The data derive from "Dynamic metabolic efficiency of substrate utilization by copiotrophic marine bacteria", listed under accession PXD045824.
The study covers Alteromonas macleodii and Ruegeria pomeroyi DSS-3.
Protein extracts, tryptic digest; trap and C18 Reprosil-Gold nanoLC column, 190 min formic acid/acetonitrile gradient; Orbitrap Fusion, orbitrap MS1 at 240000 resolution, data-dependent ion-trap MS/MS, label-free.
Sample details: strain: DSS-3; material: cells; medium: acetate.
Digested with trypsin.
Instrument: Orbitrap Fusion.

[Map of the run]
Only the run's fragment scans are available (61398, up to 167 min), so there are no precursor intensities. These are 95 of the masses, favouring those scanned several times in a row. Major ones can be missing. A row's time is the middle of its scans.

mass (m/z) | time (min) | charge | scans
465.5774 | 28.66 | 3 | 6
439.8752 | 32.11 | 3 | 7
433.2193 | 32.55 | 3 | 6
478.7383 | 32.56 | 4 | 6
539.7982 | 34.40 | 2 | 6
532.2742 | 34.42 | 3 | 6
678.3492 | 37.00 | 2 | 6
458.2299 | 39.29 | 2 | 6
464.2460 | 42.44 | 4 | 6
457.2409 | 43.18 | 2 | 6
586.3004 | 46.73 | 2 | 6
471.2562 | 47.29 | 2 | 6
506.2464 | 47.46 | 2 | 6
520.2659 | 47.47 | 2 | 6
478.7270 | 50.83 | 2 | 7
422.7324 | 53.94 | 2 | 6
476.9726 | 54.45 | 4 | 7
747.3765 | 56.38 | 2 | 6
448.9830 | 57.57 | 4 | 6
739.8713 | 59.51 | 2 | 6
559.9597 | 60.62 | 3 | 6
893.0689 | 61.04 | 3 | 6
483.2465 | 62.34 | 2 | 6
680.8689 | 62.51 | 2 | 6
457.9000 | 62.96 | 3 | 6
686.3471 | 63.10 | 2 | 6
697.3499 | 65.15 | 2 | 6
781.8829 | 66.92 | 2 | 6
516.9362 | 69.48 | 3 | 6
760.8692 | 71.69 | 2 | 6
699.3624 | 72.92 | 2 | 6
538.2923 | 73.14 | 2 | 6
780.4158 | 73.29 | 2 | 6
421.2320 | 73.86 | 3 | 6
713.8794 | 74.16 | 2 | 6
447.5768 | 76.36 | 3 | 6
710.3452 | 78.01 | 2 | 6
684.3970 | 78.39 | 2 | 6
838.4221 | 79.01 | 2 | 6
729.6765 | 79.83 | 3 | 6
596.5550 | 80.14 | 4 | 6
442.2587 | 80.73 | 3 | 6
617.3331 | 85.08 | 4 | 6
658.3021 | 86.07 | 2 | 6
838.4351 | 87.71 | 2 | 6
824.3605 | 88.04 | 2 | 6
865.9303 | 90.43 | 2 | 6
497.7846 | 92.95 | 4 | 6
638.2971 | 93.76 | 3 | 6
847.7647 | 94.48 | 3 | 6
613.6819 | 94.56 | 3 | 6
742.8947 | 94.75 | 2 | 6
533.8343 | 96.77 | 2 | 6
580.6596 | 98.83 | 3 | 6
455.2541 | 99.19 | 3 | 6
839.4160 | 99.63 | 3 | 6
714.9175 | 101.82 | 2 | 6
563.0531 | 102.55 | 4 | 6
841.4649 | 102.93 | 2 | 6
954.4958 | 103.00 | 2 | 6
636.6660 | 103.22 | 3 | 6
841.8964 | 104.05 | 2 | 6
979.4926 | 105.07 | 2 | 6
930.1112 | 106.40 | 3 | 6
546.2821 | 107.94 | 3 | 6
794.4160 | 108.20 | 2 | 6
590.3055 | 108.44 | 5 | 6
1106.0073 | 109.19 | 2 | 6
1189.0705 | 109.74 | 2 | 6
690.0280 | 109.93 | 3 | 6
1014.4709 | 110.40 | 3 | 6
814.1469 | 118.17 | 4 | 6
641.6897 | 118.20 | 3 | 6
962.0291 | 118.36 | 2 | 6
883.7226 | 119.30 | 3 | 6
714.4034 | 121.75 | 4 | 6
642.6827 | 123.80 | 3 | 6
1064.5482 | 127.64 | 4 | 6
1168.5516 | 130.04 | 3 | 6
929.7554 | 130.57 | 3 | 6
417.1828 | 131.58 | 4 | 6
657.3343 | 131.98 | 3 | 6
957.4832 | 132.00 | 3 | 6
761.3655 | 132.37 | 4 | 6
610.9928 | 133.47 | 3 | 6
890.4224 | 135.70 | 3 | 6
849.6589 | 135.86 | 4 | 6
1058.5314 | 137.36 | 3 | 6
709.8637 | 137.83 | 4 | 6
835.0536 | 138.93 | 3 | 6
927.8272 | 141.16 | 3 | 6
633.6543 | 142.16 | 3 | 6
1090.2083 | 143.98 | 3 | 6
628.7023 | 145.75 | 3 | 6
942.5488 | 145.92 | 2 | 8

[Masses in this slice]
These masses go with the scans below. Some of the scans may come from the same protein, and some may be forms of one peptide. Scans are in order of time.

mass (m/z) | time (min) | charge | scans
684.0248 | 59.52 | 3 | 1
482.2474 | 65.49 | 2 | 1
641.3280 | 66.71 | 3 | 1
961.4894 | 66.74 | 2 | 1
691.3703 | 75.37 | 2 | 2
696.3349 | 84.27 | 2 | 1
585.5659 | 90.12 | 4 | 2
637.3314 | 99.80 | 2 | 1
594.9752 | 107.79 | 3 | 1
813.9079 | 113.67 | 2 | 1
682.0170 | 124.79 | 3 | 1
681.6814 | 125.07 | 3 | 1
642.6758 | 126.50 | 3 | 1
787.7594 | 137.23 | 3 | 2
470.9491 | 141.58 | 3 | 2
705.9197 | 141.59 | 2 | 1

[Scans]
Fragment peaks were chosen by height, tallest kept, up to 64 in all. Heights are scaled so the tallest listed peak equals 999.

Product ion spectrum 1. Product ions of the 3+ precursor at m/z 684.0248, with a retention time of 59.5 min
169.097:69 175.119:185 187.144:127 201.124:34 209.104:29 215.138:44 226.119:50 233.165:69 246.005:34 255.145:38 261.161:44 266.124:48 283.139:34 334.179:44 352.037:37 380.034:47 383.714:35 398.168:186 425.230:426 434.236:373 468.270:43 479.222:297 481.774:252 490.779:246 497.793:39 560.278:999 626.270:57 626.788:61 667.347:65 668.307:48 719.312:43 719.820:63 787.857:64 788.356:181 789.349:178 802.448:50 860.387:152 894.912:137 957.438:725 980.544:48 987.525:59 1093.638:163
Fragment matches: 175.119 is y1 +R, 560.278 is y6, 789.349 is y9 +GGD, 860.387 is y10 +A, 957.438 is y11 +P, 479.222 is y11^2+, 667.347 is b7, 334.179 is b7^2+, 383.714 is b8^2+ +V, 434.236 is b9^2+ +T, 980.544 is b10 +L, 490.779 is b10^2+, 1093.638 is b11 +I, 425.230 is b9-H2O^2+, 481.774 is b10-H2O^2+, 169.097 is int PA, 187.144 is int TL-CO, 201.124 is int VT, 209.104 is int AH, 215.138 is int TL, 226.119 is int PAG, 283.139 is int PAGG, 398.168 is int PAGGD
Likeliest peptide: KTGATAHVTLIPAGGDPGSGSR
Estimated probability: 90%

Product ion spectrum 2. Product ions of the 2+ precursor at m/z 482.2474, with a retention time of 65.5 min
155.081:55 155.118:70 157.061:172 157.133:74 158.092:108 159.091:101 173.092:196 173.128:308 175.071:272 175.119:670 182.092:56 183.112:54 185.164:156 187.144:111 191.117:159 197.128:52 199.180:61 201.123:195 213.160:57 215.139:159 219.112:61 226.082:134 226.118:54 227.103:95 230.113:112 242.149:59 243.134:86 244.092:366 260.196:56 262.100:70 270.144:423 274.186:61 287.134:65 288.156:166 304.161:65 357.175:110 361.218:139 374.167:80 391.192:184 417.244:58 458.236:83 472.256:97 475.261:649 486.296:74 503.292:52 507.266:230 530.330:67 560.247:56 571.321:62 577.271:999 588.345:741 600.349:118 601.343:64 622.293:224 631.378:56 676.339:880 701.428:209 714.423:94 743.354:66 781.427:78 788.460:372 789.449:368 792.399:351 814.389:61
Fragment matches: 175.119 is y1 +R, 304.161 is y2 +E, 391.192 is y3 +S, 577.271 is y4 +W, 676.339 is y5 +V, 175.071 is b2 +SS, 288.156 is b3 +I, 158.092 is y1-NH3, 287.134 is y2-NH3, 374.167 is y3-NH3, 560.247 is y4-NH3, 157.061 is b2-H2O, 270.144 is b3-H2O, 159.091 is Imm-W
Likeliest peptide: SSIVWSER
Estimated probability: 99%
Probably mixed in: SSSLLNSVR (2+, m/z 481.77): 274.186 is y2, 361.218 is y3, 475.261 is y4, 588.345 is y5, 701.428 is y6, 788.460 is y7

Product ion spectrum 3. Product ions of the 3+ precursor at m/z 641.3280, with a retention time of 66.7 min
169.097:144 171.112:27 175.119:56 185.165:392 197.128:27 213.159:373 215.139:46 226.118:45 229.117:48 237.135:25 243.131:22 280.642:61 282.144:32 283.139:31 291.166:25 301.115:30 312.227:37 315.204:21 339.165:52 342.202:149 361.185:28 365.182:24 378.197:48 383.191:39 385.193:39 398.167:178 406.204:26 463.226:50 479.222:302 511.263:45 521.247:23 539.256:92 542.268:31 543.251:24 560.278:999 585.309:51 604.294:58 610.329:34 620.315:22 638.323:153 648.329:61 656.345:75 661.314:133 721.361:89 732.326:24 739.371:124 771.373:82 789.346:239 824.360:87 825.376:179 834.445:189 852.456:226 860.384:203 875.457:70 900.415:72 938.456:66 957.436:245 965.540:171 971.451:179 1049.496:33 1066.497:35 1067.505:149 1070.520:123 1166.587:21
Relative to scan 1, the neutral mass is about 128.09 Da lighter. Shared peaks include that scan's y1, y6, y9, y10, y11 and y11^2+. Shifted by that mass: scan 1's b7 to 539.256 (b6 here), b10 to 852.456 (b9 here), b11 to 965.540 (b10 here).
Fragment matches: 175.119 is y1 +R, 406.204 is y4 +SGS, 463.226 is y5 +G, 560.278 is y6 +P, 280.642 is y6^2+, 732.326 is y8 +GD, 789.346 is y9 +G, 860.384 is y10 +A, 957.436 is y11 +P, 479.222 is y11^2+, 1070.520 is y12 +I, 539.256 is b6, 638.323 is b7 +V, 739.371 is b8 +T, 852.456 is b9 +L, 965.540 is b10 +I, 542.268 is y6-H2O, 543.251 is y6-NH3, 1166.587 is y13-NH3, 521.247 is b6-H2O, 620.315 is b7-H2O, 721.361 is b8-H2O, 361.185 is b8-H2O^2+, 834.445 is b9-H2O, 511.263 is a6, 610.329 is a7, 169.097 is int PA, 197.128 is int TL-H2O, 215.139 is int TL, 226.118 is int PAG, 237.135 is int HV, 283.139 is int PAGG, 301.115 is int AGGD, 398.167 is int PAGGD
Likeliest peptide: TGATAHVTLIPAGGDPGSGSR
Estimated probability: 99%
Probably mixed in: IVEIYGPESSGK (2+, m/z 639.83): 213.159 is b2, 291.166 is y3, 342.202 is b3, 378.197 is y4, 604.294 is y6, 661.314 is y7, 1066.497 is y10

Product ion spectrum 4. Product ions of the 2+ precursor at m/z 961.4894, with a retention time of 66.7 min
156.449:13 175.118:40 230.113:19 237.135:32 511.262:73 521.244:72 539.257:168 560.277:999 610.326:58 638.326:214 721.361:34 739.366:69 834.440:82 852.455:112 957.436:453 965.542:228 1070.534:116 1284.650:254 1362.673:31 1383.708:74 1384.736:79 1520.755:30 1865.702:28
The same neutral mass as scan 3, at another charge and at about the same time. The peaks in common include that scan's b7, b8, b9, b10, y1, y6, y11 and y12.
Fragment matches: 175.118 is y1 +R, 560.277 is y6, 957.436 is y11, 1070.534 is y12 +I, 1284.650 is y14 +TL, 1383.708 is y15 +V, 230.113 is b3 +TGA, 539.257 is b6 +TAH, 638.326 is b7 +V, 739.366 is b8 +T, 852.455 is b9 +L, 965.542 is b10 +I, 521.244 is b6-H2O, 721.361 is b8-H2O, 834.440 is b9-H2O, 511.262 is a6, 610.326 is a7, 237.135 is int HV
Likeliest peptide: TGATAHVTLIPAGGDPGSGSR
Estimated probability: 90%

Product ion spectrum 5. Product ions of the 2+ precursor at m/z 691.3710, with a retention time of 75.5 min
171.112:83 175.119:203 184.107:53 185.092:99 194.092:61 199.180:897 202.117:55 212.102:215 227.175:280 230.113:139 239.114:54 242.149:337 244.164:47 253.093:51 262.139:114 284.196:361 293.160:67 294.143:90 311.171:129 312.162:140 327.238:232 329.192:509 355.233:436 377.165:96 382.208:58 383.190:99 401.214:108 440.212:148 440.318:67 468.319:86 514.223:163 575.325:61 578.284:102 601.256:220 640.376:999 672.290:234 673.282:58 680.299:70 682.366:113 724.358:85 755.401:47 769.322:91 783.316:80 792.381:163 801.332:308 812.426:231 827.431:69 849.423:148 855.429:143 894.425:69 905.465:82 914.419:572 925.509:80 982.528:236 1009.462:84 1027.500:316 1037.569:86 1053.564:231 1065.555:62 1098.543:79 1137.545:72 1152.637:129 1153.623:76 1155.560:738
Fragment matches: 175.119 is y1 +R, 329.192 is y3 +PG, 640.376 is y6 +PTI, 755.401 is y7 +D, 812.426 is y8 +G, 925.509 is y9 +L, 982.528 is y10 +G, 1152.637 is y12 +VA, 230.113 is b2 +QT, 1053.564 is b11, 312.162 is y3-NH3, 212.102 is b2-H2O, 311.171 is b3-H2O, 382.208 is b4-H2O, 383.190 is b4-NH3, 440.212 is b5-NH3, 724.358 is b8-H2O, 202.117 is a2, 682.366 is precursor-H2O^2+, 242.149 is int AGL
Likeliest peptide: QTVAGLGDPTIPGR
Estimated probability: 90%
Probably mixed in: LIGAIIEASHDDK (2+, m/z 691.37): 227.175 is b2, 262.139 is y2, 284.196 is b3, 355.233 is b4, 377.165 is y3, 468.319 is b5, 514.223 is y4, 601.256 is y5, 672.290 is y6, 801.332 is y7, 914.419 is y8, 1027.500 is y9, 1098.543 is y10, 1155.560 is y11

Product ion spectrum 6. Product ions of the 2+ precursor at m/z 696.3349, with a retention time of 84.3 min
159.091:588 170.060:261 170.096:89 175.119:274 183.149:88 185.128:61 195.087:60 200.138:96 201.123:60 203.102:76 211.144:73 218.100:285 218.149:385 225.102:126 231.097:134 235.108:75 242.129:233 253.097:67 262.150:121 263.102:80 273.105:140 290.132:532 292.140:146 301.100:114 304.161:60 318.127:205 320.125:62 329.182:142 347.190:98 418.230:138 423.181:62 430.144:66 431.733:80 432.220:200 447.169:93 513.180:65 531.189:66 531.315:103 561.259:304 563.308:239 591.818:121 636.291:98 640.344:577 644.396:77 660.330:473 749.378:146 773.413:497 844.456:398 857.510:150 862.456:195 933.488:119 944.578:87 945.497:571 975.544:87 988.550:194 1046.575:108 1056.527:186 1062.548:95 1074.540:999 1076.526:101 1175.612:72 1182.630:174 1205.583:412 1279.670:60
Fragment matches: 175.119 is y1 +R, 304.161 is y2 +E, 432.220 is y3 +Q, 561.259 is y4 +E, 660.330 is y5 +V, 773.413 is y6 +L, 844.456 is y7 +A, 945.497 is y8 +T, 1074.540 is y9 +E, 1205.583 is y10 +M, 318.127 is b2 +WM, 447.169 is b3 +E, 1056.527 is y9-H2O, 290.132 is a2, 185.128 is int AL, 203.102 is int ET-CO, 231.097 is int ET, 159.091 is Imm-W
Likeliest peptide: WMETALVEQER
Estimated probability: 99%
Probably mixed in: LPGHMNVLLAEAK (2+, m/z 696.89): 211.144 is b2, 218.149 is y2, 347.190 is y3, 418.230 is y4, 531.315 is y5, 644.396 is y6, 749.378 is b7, 857.510 is y8, 862.456 is b8, 975.544 is b9, 988.550 is y9, 1046.575 is b10, 1182.630 is y11

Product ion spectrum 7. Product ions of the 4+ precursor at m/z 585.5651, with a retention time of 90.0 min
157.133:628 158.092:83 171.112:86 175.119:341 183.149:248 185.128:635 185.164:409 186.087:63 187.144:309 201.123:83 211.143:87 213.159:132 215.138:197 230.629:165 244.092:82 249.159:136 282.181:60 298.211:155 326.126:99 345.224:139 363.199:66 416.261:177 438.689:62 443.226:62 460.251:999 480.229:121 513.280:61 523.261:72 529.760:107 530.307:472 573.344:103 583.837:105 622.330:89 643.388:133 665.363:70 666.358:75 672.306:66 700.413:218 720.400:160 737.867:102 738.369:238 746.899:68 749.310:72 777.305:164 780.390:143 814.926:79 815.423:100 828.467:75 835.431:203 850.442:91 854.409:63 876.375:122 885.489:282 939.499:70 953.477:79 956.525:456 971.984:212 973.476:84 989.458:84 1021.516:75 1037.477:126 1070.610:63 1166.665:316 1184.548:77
Fragment matches: 175.119 is y1 +R, 345.224 is y3 +GL, 416.261 is y4 +A, 530.307 is y5 +N, 643.388 is y6 +L, 700.413 is y7 +G, 828.467 is y8 +Q, 885.489 is y9 +G, 956.525 is y10 +A, 1166.665 is y12 +PI, 583.837 is y12^2+, 814.926 is y16^2+, 850.442 is y17^2+ +A, 971.984 is y20^2+ +GDA, 1021.516 is y21^2+ +V, 185.128 is b2 +LA, 298.211 is b3 +L, 158.092 is y1-NH3, 513.280 is y5-NH3, 939.499 is y10-NH3, 157.133 is a2, 171.112 is int GL, 183.149 is int PI-CO, 185.164 is int LV-CO, 186.087 is int GQ, 211.143 is int PI, 213.159 is int LV, 244.092 is int GDA, 282.181 is int PIA, 326.126 is int HGM, 815.423 is y16^2+ 13C
Likeliest peptide: LALVGDAAHGMHPIAGQGLNAGLR
Estimated probability: 99%
Probably mixed in: IKESDYSVDFLPSTR (3+, m/z 586.30): 363.199 is y3, 460.251 is y4, 720.400 is y6, 835.431 is y7, 1037.477 is b9, 1184.548 is b10

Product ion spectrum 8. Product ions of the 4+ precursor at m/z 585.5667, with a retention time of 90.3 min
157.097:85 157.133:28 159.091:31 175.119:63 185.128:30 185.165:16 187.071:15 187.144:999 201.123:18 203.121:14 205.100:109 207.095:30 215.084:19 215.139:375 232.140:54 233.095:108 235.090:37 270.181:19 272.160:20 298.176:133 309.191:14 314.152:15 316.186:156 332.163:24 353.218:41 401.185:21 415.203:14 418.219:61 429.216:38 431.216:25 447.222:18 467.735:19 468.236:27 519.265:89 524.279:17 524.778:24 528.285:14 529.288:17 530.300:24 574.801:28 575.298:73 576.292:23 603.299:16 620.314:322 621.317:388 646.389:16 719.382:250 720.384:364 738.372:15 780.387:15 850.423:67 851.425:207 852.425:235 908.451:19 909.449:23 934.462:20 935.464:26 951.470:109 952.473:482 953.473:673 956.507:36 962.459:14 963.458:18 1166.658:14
Same precursor as scan 7 and at about the same time. Recurring here: scan 7's b2, y1, y5 and y12.
Fragment matches: 175.119 is y1 +R, 530.300 is y5, 1166.658 is y12, 185.128 is b2 +LA, 934.462 is y19-H2O^2+, 963.458 is y20-NH3^2+, 953.473 is b20-H2O^2+, 157.133 is a2
Likeliest peptide: LALVGDAAHGMHPIAGQGLNAGLR
Estimated probability: 60%

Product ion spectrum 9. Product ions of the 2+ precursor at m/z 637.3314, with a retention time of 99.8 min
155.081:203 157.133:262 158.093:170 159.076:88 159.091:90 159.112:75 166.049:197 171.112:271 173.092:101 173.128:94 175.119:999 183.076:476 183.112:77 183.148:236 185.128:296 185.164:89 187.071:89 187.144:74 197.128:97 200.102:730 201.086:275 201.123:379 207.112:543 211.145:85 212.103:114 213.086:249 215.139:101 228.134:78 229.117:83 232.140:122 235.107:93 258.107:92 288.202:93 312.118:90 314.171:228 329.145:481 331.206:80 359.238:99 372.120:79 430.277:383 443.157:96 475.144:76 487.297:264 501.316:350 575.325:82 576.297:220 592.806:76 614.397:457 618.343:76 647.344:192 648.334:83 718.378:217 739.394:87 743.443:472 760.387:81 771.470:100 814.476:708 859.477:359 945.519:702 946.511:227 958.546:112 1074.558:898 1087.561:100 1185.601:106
Fragment matches: 175.119 is y1 +R, 288.202 is y2 +L, 359.238 is y3 +A, 430.277 is y4 +A, 501.316 is y5 +A, 614.397 is y6 +L, 743.443 is y7 +E, 814.476 is y8 +A, 945.519 is y9 +M, 1074.558 is y10 +E, 200.102 is b2 +AQ, 329.145 is b3 +E, 158.093 is y1-NH3, 1185.601 is y11-NH3, 592.806 is y11-H2O^2+, 183.076 is b2-NH3, 312.118 is b3-NH3, 443.157 is b4-NH3, 173.092 is int AE-CO, 201.086 is int AE, 258.107 is int QE
Likeliest peptide: AQEMAELAAALR
Estimated probability: 99%
Probably mixed in: LAEVGGGITIWR (2+, m/z 636.36): 185.128 is b2, 314.171 is b3, 575.325 is y4, 859.477 is y8, 958.546 is y9

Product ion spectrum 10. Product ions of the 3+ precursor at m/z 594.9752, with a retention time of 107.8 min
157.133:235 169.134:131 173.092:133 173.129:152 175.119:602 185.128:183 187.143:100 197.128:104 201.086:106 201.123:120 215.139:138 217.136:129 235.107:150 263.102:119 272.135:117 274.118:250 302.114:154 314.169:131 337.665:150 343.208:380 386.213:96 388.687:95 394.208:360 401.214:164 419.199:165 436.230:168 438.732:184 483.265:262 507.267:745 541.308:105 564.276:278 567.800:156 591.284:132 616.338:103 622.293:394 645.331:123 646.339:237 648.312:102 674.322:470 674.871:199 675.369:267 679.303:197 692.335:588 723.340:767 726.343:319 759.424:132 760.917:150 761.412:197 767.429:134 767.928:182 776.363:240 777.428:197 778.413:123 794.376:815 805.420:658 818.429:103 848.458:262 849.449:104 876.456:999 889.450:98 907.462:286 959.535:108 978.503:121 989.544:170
Fragment matches: 175.119 is y1 +R, 436.230 is y3 +FN, 507.267 is y4 +A, 622.293 is y5 +D, 723.340 is y6 +T, 794.376 is y7 +A, 907.462 is y8 +L, 978.503 is y9 +A, 419.199 is b3 +RFD, 591.284 is b5 +TA, 692.335 is b6 +T, 805.420 is b7 +L, 876.456 is b8 +A, 438.732 is b8^2+, 989.544 is b9 +L, 272.135 is y2-NH3, 776.363 is y7-H2O, 388.687 is y7-H2O^2+, 889.450 is y8-H2O, 674.322 is b6-H2O, 337.665 is b6-H2O^2+, 394.208 is b7-H2O^2+, 777.428 is a7, 848.458 is a8, 157.133 is int LA-CO, 173.092 is int TA, 185.128 is int LA, 187.143 is int TL-CO, 197.128 is int TL-H2O, 215.139 is int TL, 235.107 is int FD-CO, 263.102 is int FD
Likeliest peptide: RFDTATLALATDAFNR
Estimated probability: 99%

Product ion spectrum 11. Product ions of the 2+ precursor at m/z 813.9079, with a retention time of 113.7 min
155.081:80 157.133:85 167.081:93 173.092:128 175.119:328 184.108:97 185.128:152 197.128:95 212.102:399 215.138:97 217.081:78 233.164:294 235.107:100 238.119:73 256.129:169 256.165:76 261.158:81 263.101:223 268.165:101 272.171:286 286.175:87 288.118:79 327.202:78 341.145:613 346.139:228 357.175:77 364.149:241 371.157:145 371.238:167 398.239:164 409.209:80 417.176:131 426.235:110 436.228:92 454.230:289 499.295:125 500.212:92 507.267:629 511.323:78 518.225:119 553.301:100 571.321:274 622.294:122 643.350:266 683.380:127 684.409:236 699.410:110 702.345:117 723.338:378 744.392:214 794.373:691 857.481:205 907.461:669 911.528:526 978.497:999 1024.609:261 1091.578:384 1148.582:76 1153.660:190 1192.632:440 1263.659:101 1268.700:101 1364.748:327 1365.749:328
Compared with scan 10, this peptide measures about 156.10 Da lighter. Recurring here: scan 10's y1, y3, y4, y5, y6, y7, y8 and y9. Moved by the same mass: scan 10's b3 to 263.101 (b2 here).
Fragment matches: 175.119 is y1 +R, 436.228 is y3 +FN, 507.267 is y4 +A, 622.294 is y5 +D, 723.338 is y6 +T, 794.373 is y7 +A, 907.461 is y8 +L, 454.230 is y8^2+, 978.497 is y9 +A, 1091.578 is y10 +L, 1192.632 is y11 +T, 1263.659 is y12 +A, 263.101 is b2 +FD, 364.149 is b3 +T, 346.139 is b3-H2O, 417.176 is b4-H2O, 518.225 is b5-H2O, 702.345 is b7-H2O, 235.107 is a2, 155.081 is int TA-H2O, 157.133 is int LA-CO, 173.092 is int TA, 185.128 is int LA, 197.128 is int TL-H2O, 215.138 is int TL, 217.081 is int DT, 256.165 is int ALA, 268.165 is int ATL-H2O, 286.175 is int ATL, 288.118 is int DTA
Likeliest peptide: FDTATLALATDAFNR
Estimated probability: 99%
Probably mixed in: FIPNEIVQIAEVPR (2+, m/z 812.96): 261.158 is b2, 272.171 is y2, 371.238 is y3, 571.321 is y5, 911.528 is y8, 1024.609 is y9, 1153.660 is y10, 1364.748 is y12

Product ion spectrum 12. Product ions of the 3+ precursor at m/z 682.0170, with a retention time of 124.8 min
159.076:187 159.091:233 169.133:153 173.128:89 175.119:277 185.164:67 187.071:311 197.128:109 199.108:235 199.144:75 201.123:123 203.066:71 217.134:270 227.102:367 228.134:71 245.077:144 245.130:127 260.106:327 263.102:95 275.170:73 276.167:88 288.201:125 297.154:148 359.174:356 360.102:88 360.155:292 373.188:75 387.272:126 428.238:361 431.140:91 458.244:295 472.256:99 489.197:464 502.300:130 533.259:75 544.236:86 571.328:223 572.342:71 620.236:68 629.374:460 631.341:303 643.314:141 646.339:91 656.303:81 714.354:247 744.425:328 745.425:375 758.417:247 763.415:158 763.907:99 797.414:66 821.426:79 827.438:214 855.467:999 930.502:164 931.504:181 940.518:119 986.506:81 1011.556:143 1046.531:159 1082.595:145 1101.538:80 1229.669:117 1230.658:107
Fragment matches: 175.119 is y1 +R, 276.167 is y2 +T, 643.314 is y5 +THE, 714.354 is y6 +A, 827.438 is y7 +L, 940.518 is y8 +L, 1011.556 is y9 +A, 1082.595 is y10 +A, 1229.669 is y11 +F, 763.415 is y14^2+ +PAQ, 986.506 is y18^2+, 159.076 is b2 +AS, 228.134 is a3
Likeliest peptide: ASPFDPAQFAALLATHETR as its M+1 isotope
Estimated probability: 99%

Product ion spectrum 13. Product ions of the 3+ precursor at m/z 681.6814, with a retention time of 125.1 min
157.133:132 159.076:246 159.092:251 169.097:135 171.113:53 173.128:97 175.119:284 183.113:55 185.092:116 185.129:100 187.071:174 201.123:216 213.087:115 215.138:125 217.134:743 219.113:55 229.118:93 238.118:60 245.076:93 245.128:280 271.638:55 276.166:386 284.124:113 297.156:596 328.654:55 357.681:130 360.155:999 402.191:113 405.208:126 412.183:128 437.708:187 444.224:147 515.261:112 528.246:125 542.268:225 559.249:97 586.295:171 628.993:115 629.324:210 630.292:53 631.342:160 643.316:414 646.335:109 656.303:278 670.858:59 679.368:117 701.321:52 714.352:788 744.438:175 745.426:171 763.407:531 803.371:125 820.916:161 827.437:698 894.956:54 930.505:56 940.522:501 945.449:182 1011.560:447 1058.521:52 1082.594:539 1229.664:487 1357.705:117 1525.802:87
Fragment matches: 175.119 is y1 +R, 276.166 is y2 +T, 405.208 is y3 +E, 542.268 is y4 +H, 271.638 is y4^2+, 643.316 is y5 +T, 714.352 is y6 +A, 357.681 is y6^2+, 827.437 is y7 +L, 940.522 is y8 +L, 1011.560 is y9 +A, 1082.594 is y10 +A, 1229.664 is y11 +F, 679.368 is y12^2+ +Q, 1525.802 is y14 +PA, 763.407 is y14^2+, 820.916 is y15^2+ +D, 628.993 is y17^3+ +PF, 159.076 is b2 +AS, 670.858 is y12-NH3^2+, 238.118 is b3-H2O, 157.133 is int AL-CO, 169.097 is int PA, 185.092 is int SP, 185.129 is int AL, 213.087 is int DP, 217.134 is int PF-CO, 219.113 is int FA, 245.128 is int PF, 284.124 is int DPA, 297.156 is int PAQ, 360.155 is int PFD, 412.183 is int DPAQ, 444.224 is int PAQF, 515.261 is int PAQFA, 528.246 is int PFDPA, 586.295 is int PAQFAA, 656.303 is int PFDPAQ, 629.324 is y17^3+ 13C
Likeliest peptide: ASPFDPAQFAALLATHETR
Estimated probability: 99%

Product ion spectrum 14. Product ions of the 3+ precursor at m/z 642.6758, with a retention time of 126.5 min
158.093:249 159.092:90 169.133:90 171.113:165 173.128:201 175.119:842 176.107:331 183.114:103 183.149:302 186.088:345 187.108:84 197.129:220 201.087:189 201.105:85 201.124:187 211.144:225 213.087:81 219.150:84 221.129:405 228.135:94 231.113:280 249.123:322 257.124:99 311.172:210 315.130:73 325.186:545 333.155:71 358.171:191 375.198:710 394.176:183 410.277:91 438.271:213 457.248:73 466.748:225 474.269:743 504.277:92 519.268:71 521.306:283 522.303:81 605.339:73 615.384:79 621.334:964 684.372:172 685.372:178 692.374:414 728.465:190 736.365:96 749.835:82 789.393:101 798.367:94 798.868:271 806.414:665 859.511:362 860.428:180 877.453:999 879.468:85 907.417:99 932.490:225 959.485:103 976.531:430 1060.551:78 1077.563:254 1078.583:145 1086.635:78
Fragment matches: 175.119 is y1 +R, 375.198 is y3 +AE, 474.269 is y4 +V, 621.334 is y5 +F, 311.172 is y5^2+, 692.374 is y6 +A, 806.414 is y7 +N, 877.453 is y8 +A, 976.531 is y9 +V, 1077.563 is y10 +T, 249.123 is b2 +FT, 736.365 is b6, 158.093 is y1-NH3, 358.171 is y3-NH3, 789.393 is y7-NH3, 860.428 is y8-NH3, 959.485 is y9-NH3, 1060.551 is y10-NH3, 231.113 is b2-H2O, 394.176 is b3-H2O, 932.490 is b8-H2O, 221.129 is a2, 171.113 is int VA, 173.128 is int TV-CO, 183.114 is int TV-H2O, 183.149 is int PL-CO, 186.088 is int AN, 201.087 is int AE, 201.124 is int TV, 211.144 is int PL, 228.135 is int LN, 257.124 is int ANA, 325.186 is int PLN, 333.155 is int NAF, 438.271 is int PLNL
Likeliest peptide: FTYPLNLTVANAFVAER
Estimated probability: 99%

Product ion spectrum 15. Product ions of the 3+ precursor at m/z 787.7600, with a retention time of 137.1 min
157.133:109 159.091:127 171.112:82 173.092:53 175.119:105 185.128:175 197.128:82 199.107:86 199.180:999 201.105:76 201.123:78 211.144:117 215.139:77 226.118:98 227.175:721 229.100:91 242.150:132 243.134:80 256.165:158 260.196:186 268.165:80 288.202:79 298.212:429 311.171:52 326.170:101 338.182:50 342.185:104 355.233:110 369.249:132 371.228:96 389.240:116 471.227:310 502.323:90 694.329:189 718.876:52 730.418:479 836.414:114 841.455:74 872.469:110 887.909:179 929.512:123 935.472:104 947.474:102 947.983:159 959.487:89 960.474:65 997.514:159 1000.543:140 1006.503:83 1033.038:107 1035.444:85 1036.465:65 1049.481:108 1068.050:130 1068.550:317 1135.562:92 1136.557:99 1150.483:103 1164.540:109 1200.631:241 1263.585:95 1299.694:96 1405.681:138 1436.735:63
Fragment matches: 260.196 is y2 +IK, 389.240 is y3 +E, 502.323 is y4 +L, 730.418 is y6 +PM, 929.512 is y8 +AQ, 1000.543 is y9 +A, 1200.631 is y11 +AE, 1299.694 is y12 +V, 718.876 is y13^2+ +H, 947.474 is y17^2+, 1068.050 is y20^2+ +AAV, 227.175 is b2 +LL, 298.212 is b3 +A, 369.249 is b4 +A, 371.228 is y3-H2O, 841.455 is y7-NH3, 199.180 is a2, 157.133 is int LA-CO, 171.112 is int AV, 185.128 is int LA, 201.105 is int PM-CO, 215.139 is int LE-CO, 226.118 is int QP, 229.100 is int PM, 242.150 is int AAV, 243.134 is int LE, 256.165 is int LAA, 342.185 is int PML, 355.233 is int LAAV, 471.227 is int PMLE, 159.091 is Imm-W, 947.983 is y17^2+ 13C, 1068.550 is y20^2+ 13C
Likeliest peptide: LLAAVGVWDHVAEAAQPMLEIK
Estimated probability: 99%

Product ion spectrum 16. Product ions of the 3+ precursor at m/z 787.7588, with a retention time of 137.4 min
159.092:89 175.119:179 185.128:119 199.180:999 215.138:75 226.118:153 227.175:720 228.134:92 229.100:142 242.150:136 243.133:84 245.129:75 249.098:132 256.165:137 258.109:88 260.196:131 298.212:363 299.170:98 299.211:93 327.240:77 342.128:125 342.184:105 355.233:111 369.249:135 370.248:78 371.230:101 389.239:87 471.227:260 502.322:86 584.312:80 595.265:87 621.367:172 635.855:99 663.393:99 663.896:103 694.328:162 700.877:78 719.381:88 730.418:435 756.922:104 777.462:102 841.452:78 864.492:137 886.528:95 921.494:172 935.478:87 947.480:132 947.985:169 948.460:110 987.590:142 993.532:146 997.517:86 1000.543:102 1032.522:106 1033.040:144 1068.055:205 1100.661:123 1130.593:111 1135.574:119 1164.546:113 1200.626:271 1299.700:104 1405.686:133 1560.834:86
The same precursor as scan 15 and at about the same time. The peaks in common include scan 15's y3, y4, y6, y9, y11, y12, y17^2+ and y20^2+.
Fragment matches: 260.196 is y2 +IK, 389.239 is y3 +E, 502.322 is y4 +L, 730.418 is y6 +PM, 1000.543 is y9 +AAQ, 1200.626 is y11 +AE, 1299.700 is y12 +V, 947.480 is y17^2+, 1032.522 is y19^2+ +AV, 1068.055 is y20^2+ +A, 227.175 is b2 +LL, 298.212 is b3 +A, 369.249 is b4 +A, 371.230 is y3-H2O, 841.452 is y7-NH3, 199.180 is a2, 185.128 is int LA, 215.138 is int LE-CO, 226.118 is int QP, 228.134 is int AVG, 229.100 is int PM, 242.150 is int AAV, 243.133 is int LE, 256.165 is int LAA, 299.170 is int AAVG, 342.184 is int PML, 355.233 is int LAAV, 471.227 is int PMLE, 584.312 is int PMLEI, 159.092 is Imm-W, 947.985 is y17^2+ 13C
Likeliest peptide: LLAAVGVWDHVAEAAQPMLEIK
Estimated probability: 99%

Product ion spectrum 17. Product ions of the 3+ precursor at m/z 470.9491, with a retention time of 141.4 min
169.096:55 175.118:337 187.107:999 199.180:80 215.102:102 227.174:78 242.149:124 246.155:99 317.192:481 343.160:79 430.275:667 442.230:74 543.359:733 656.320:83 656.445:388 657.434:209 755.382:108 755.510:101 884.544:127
Fragment matches: 175.118 is y1 +R, 246.155 is y2 +A, 317.192 is y3 +A, 430.275 is y4 +L, 543.359 is y5 +I, 656.445 is y6 +L, 755.510 is y7 +V, 884.544 is y8 +E, 215.102 is b2 +DV, 343.160 is b4 +GA, 656.320 is b7 +LAE, 755.382 is b8 +V, 187.107 is a2, 199.180 is int LI-CO, 227.174 is int LI, 242.149 is int GAL
Likeliest peptide: DVGALAEVLILAAR
Estimated probability: 99%

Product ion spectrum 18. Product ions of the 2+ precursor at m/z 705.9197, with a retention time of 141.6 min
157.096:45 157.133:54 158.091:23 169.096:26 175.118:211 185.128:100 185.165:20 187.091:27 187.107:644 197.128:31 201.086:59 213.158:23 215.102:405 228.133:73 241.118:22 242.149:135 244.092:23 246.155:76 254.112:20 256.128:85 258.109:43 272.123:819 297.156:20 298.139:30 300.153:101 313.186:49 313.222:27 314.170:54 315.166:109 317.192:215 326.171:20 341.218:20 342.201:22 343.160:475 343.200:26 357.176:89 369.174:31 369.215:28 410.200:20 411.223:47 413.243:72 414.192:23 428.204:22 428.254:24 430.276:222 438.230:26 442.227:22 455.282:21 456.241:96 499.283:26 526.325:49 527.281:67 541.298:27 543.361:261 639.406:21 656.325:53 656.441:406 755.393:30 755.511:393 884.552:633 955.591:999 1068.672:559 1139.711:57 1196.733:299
The same neutral mass as scan 17, at another charge and at about the same time. Shared peaks include scan 17's y1, y2, y3, y4, y5, y6, y7 and y8.
Fragment matches: 175.118 is y1 +R, 246.155 is y2 +A, 317.192 is y3 +A, 430.276 is y4 +L, 543.361 is y5 +I, 656.441 is y6 +L, 755.511 is y7 +V, 884.552 is y8 +E, 955.591 is y9 +A, 1068.672 is y10 +L, 1139.711 is y11 +A, 1196.733 is y12 +G, 215.102 is b2 +DV, 272.123 is b3 +G, 343.160 is b4 +A, 456.241 is b5 +L, 527.281 is b6 +A, 656.325 is b7 +E, 755.393 is b8 +V, 158.091 is y1-NH3, 254.112 is b3-H2O, 438.230 is b5-H2O, 187.107 is a2, 315.166 is a4, 499.283 is a6, 157.096 is int VG, 157.133 is int AL-CO, 185.128 is int AL, 185.165 is int VL-CO, 201.086 is int AE, 213.158 is int VL, 228.133 is int VGA, 242.149 is int GAL, 300.153 is int AEV, 313.186 is int GALA, 314.170 is int LAE, 341.218 is int VGAL, 342.201 is int EVL, 455.282 is int EVLI
Likeliest peptide: DVGALAEVLILAAR
Estimated probability: 99%

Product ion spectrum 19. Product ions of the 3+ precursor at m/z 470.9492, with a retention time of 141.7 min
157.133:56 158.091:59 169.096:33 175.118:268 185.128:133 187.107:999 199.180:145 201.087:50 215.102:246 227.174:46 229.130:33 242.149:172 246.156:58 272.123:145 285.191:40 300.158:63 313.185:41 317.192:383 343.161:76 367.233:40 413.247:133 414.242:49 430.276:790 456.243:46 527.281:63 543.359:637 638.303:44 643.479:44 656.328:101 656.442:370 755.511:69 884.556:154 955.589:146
The same precursor as scan 17 and at about the same time. Recurring here: scan 17's y1, y2, y3, y4, y5, y6, y7 and y8.
Fragment matches: 175.118 is y1 +R, 246.156 is y2 +A, 317.192 is y3 +A, 430.276 is y4 +L, 543.359 is y5 +I, 656.442 is y6 +L, 755.511 is y7 +V, 884.556 is y8 +E, 955.589 is y9 +A, 215.102 is b2 +DV, 272.123 is b3 +G, 343.161 is b4 +A, 456.243 is b5 +L, 527.281 is b6 +A, 656.328 is b7 +E, 158.091 is y1-NH3, 229.130 is y2-NH3, 413.247 is y4-NH3, 187.107 is a2, 157.133 is int AL-CO, 185.128 is int AL, 199.180 is int LI-CO, 201.087 is int AE, 227.174 is int LI, 242.149 is int GAL, 313.185 is int GALA
Likeliest peptide: DVGALAEVLILAAR
Estimated probability: 99%

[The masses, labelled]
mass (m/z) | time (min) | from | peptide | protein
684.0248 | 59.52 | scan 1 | KTGATAHVTLIPAGGDPGSGSR | Lipoprotein (A0A850LIV9)
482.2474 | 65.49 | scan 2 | SSIVWSER | Ubiquinone biosynthesis hydroxylase, UbiH/UbiF/VisC/COQ6 family (Q5LMZ3)
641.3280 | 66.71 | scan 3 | TGATAHVTLIPAGGDPGSGSR | Lipoprotein (A0A850LIV9)
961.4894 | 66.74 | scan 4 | TGATAHVTLIPAGGDPGSGSR | Lipoprotein (A0A850LIV9)
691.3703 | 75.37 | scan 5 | QTVAGLGDPTIPGR | Lipoprotein (A0A850LIV9)
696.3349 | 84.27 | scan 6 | WMETALVEQER | Lipoprotein (A0A850LIV9)
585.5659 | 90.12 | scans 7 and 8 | LALVGDAAHGMHPIAGQGLNAGLR | Ubiquinone biosynthesis hydroxylase, UbiH/UbiF/VisC/COQ6 family (Q5LMZ3)
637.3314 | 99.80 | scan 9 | AQEMAELAAALR | Uncharacterized protein (Q5LPU5)
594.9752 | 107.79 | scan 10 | RFDTATLALATDAFNR | Ubiquinone biosynthesis hydroxylase, UbiH/UbiF/VisC/COQ6 family (Q5LMZ3)
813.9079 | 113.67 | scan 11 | FDTATLALATDAFNR | Ubiquinone biosynthesis hydroxylase, UbiH/UbiF/VisC/COQ6 family (Q5LMZ3)
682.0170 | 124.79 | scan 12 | ASPFDPAQFAALLATHETR as its M+1 isotope | Uncharacterized protein (Q5LPU5)
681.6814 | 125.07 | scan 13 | ASPFDPAQFAALLATHETR | Uncharacterized protein (Q5LPU5)
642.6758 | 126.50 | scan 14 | FTYPLNLTVANAFVAER | Ubiquinone biosynthesis hydroxylase, UbiH/UbiF/VisC/COQ6 family (Q5LMZ3)
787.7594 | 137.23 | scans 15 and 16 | LLAAVGVWDHVAEAAQPMLEIK | Ubiquinone biosynthesis hydroxylase, UbiH/UbiF/VisC/COQ6 family (Q5LMZ3)
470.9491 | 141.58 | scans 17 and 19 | DVGALAEVLILAAR | Ubiquinone biosynthesis hydroxylase, UbiH/UbiF/VisC/COQ6 family (Q5LMZ3)
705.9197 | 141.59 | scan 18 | DVGALAEVLILAAR | Ubiquinone biosynthesis hydroxylase, UbiH/UbiF/VisC/COQ6 family (Q5LMZ3)

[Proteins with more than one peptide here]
- Scans 1, 3, 4, 5 and 6: 4 peptides of Lipoprotein (HW564_13470, A0A850LIV9). These scans cover residues 76-100 and 108-129 of its 153 residues.
- Scans 2, 7, 10, 11, 14, 15, 16, 17, 18 and 19: 7 peptides of Ubiquinone biosynthesis hydroxylase, UbiH/UbiF/VisC/COQ6 family (SPO3419, Q5LMZ3). These scans cover residues 72-93, 238-245, 282-336 and 355-370 of its 420 residues. Scan 8 may belong here too.
- Scans 9, 12 and 13: 2 peptides of Uncharacterized protein (SPO2754, Q5LPU5). These scans cover residues 81-111 of its 156 residues.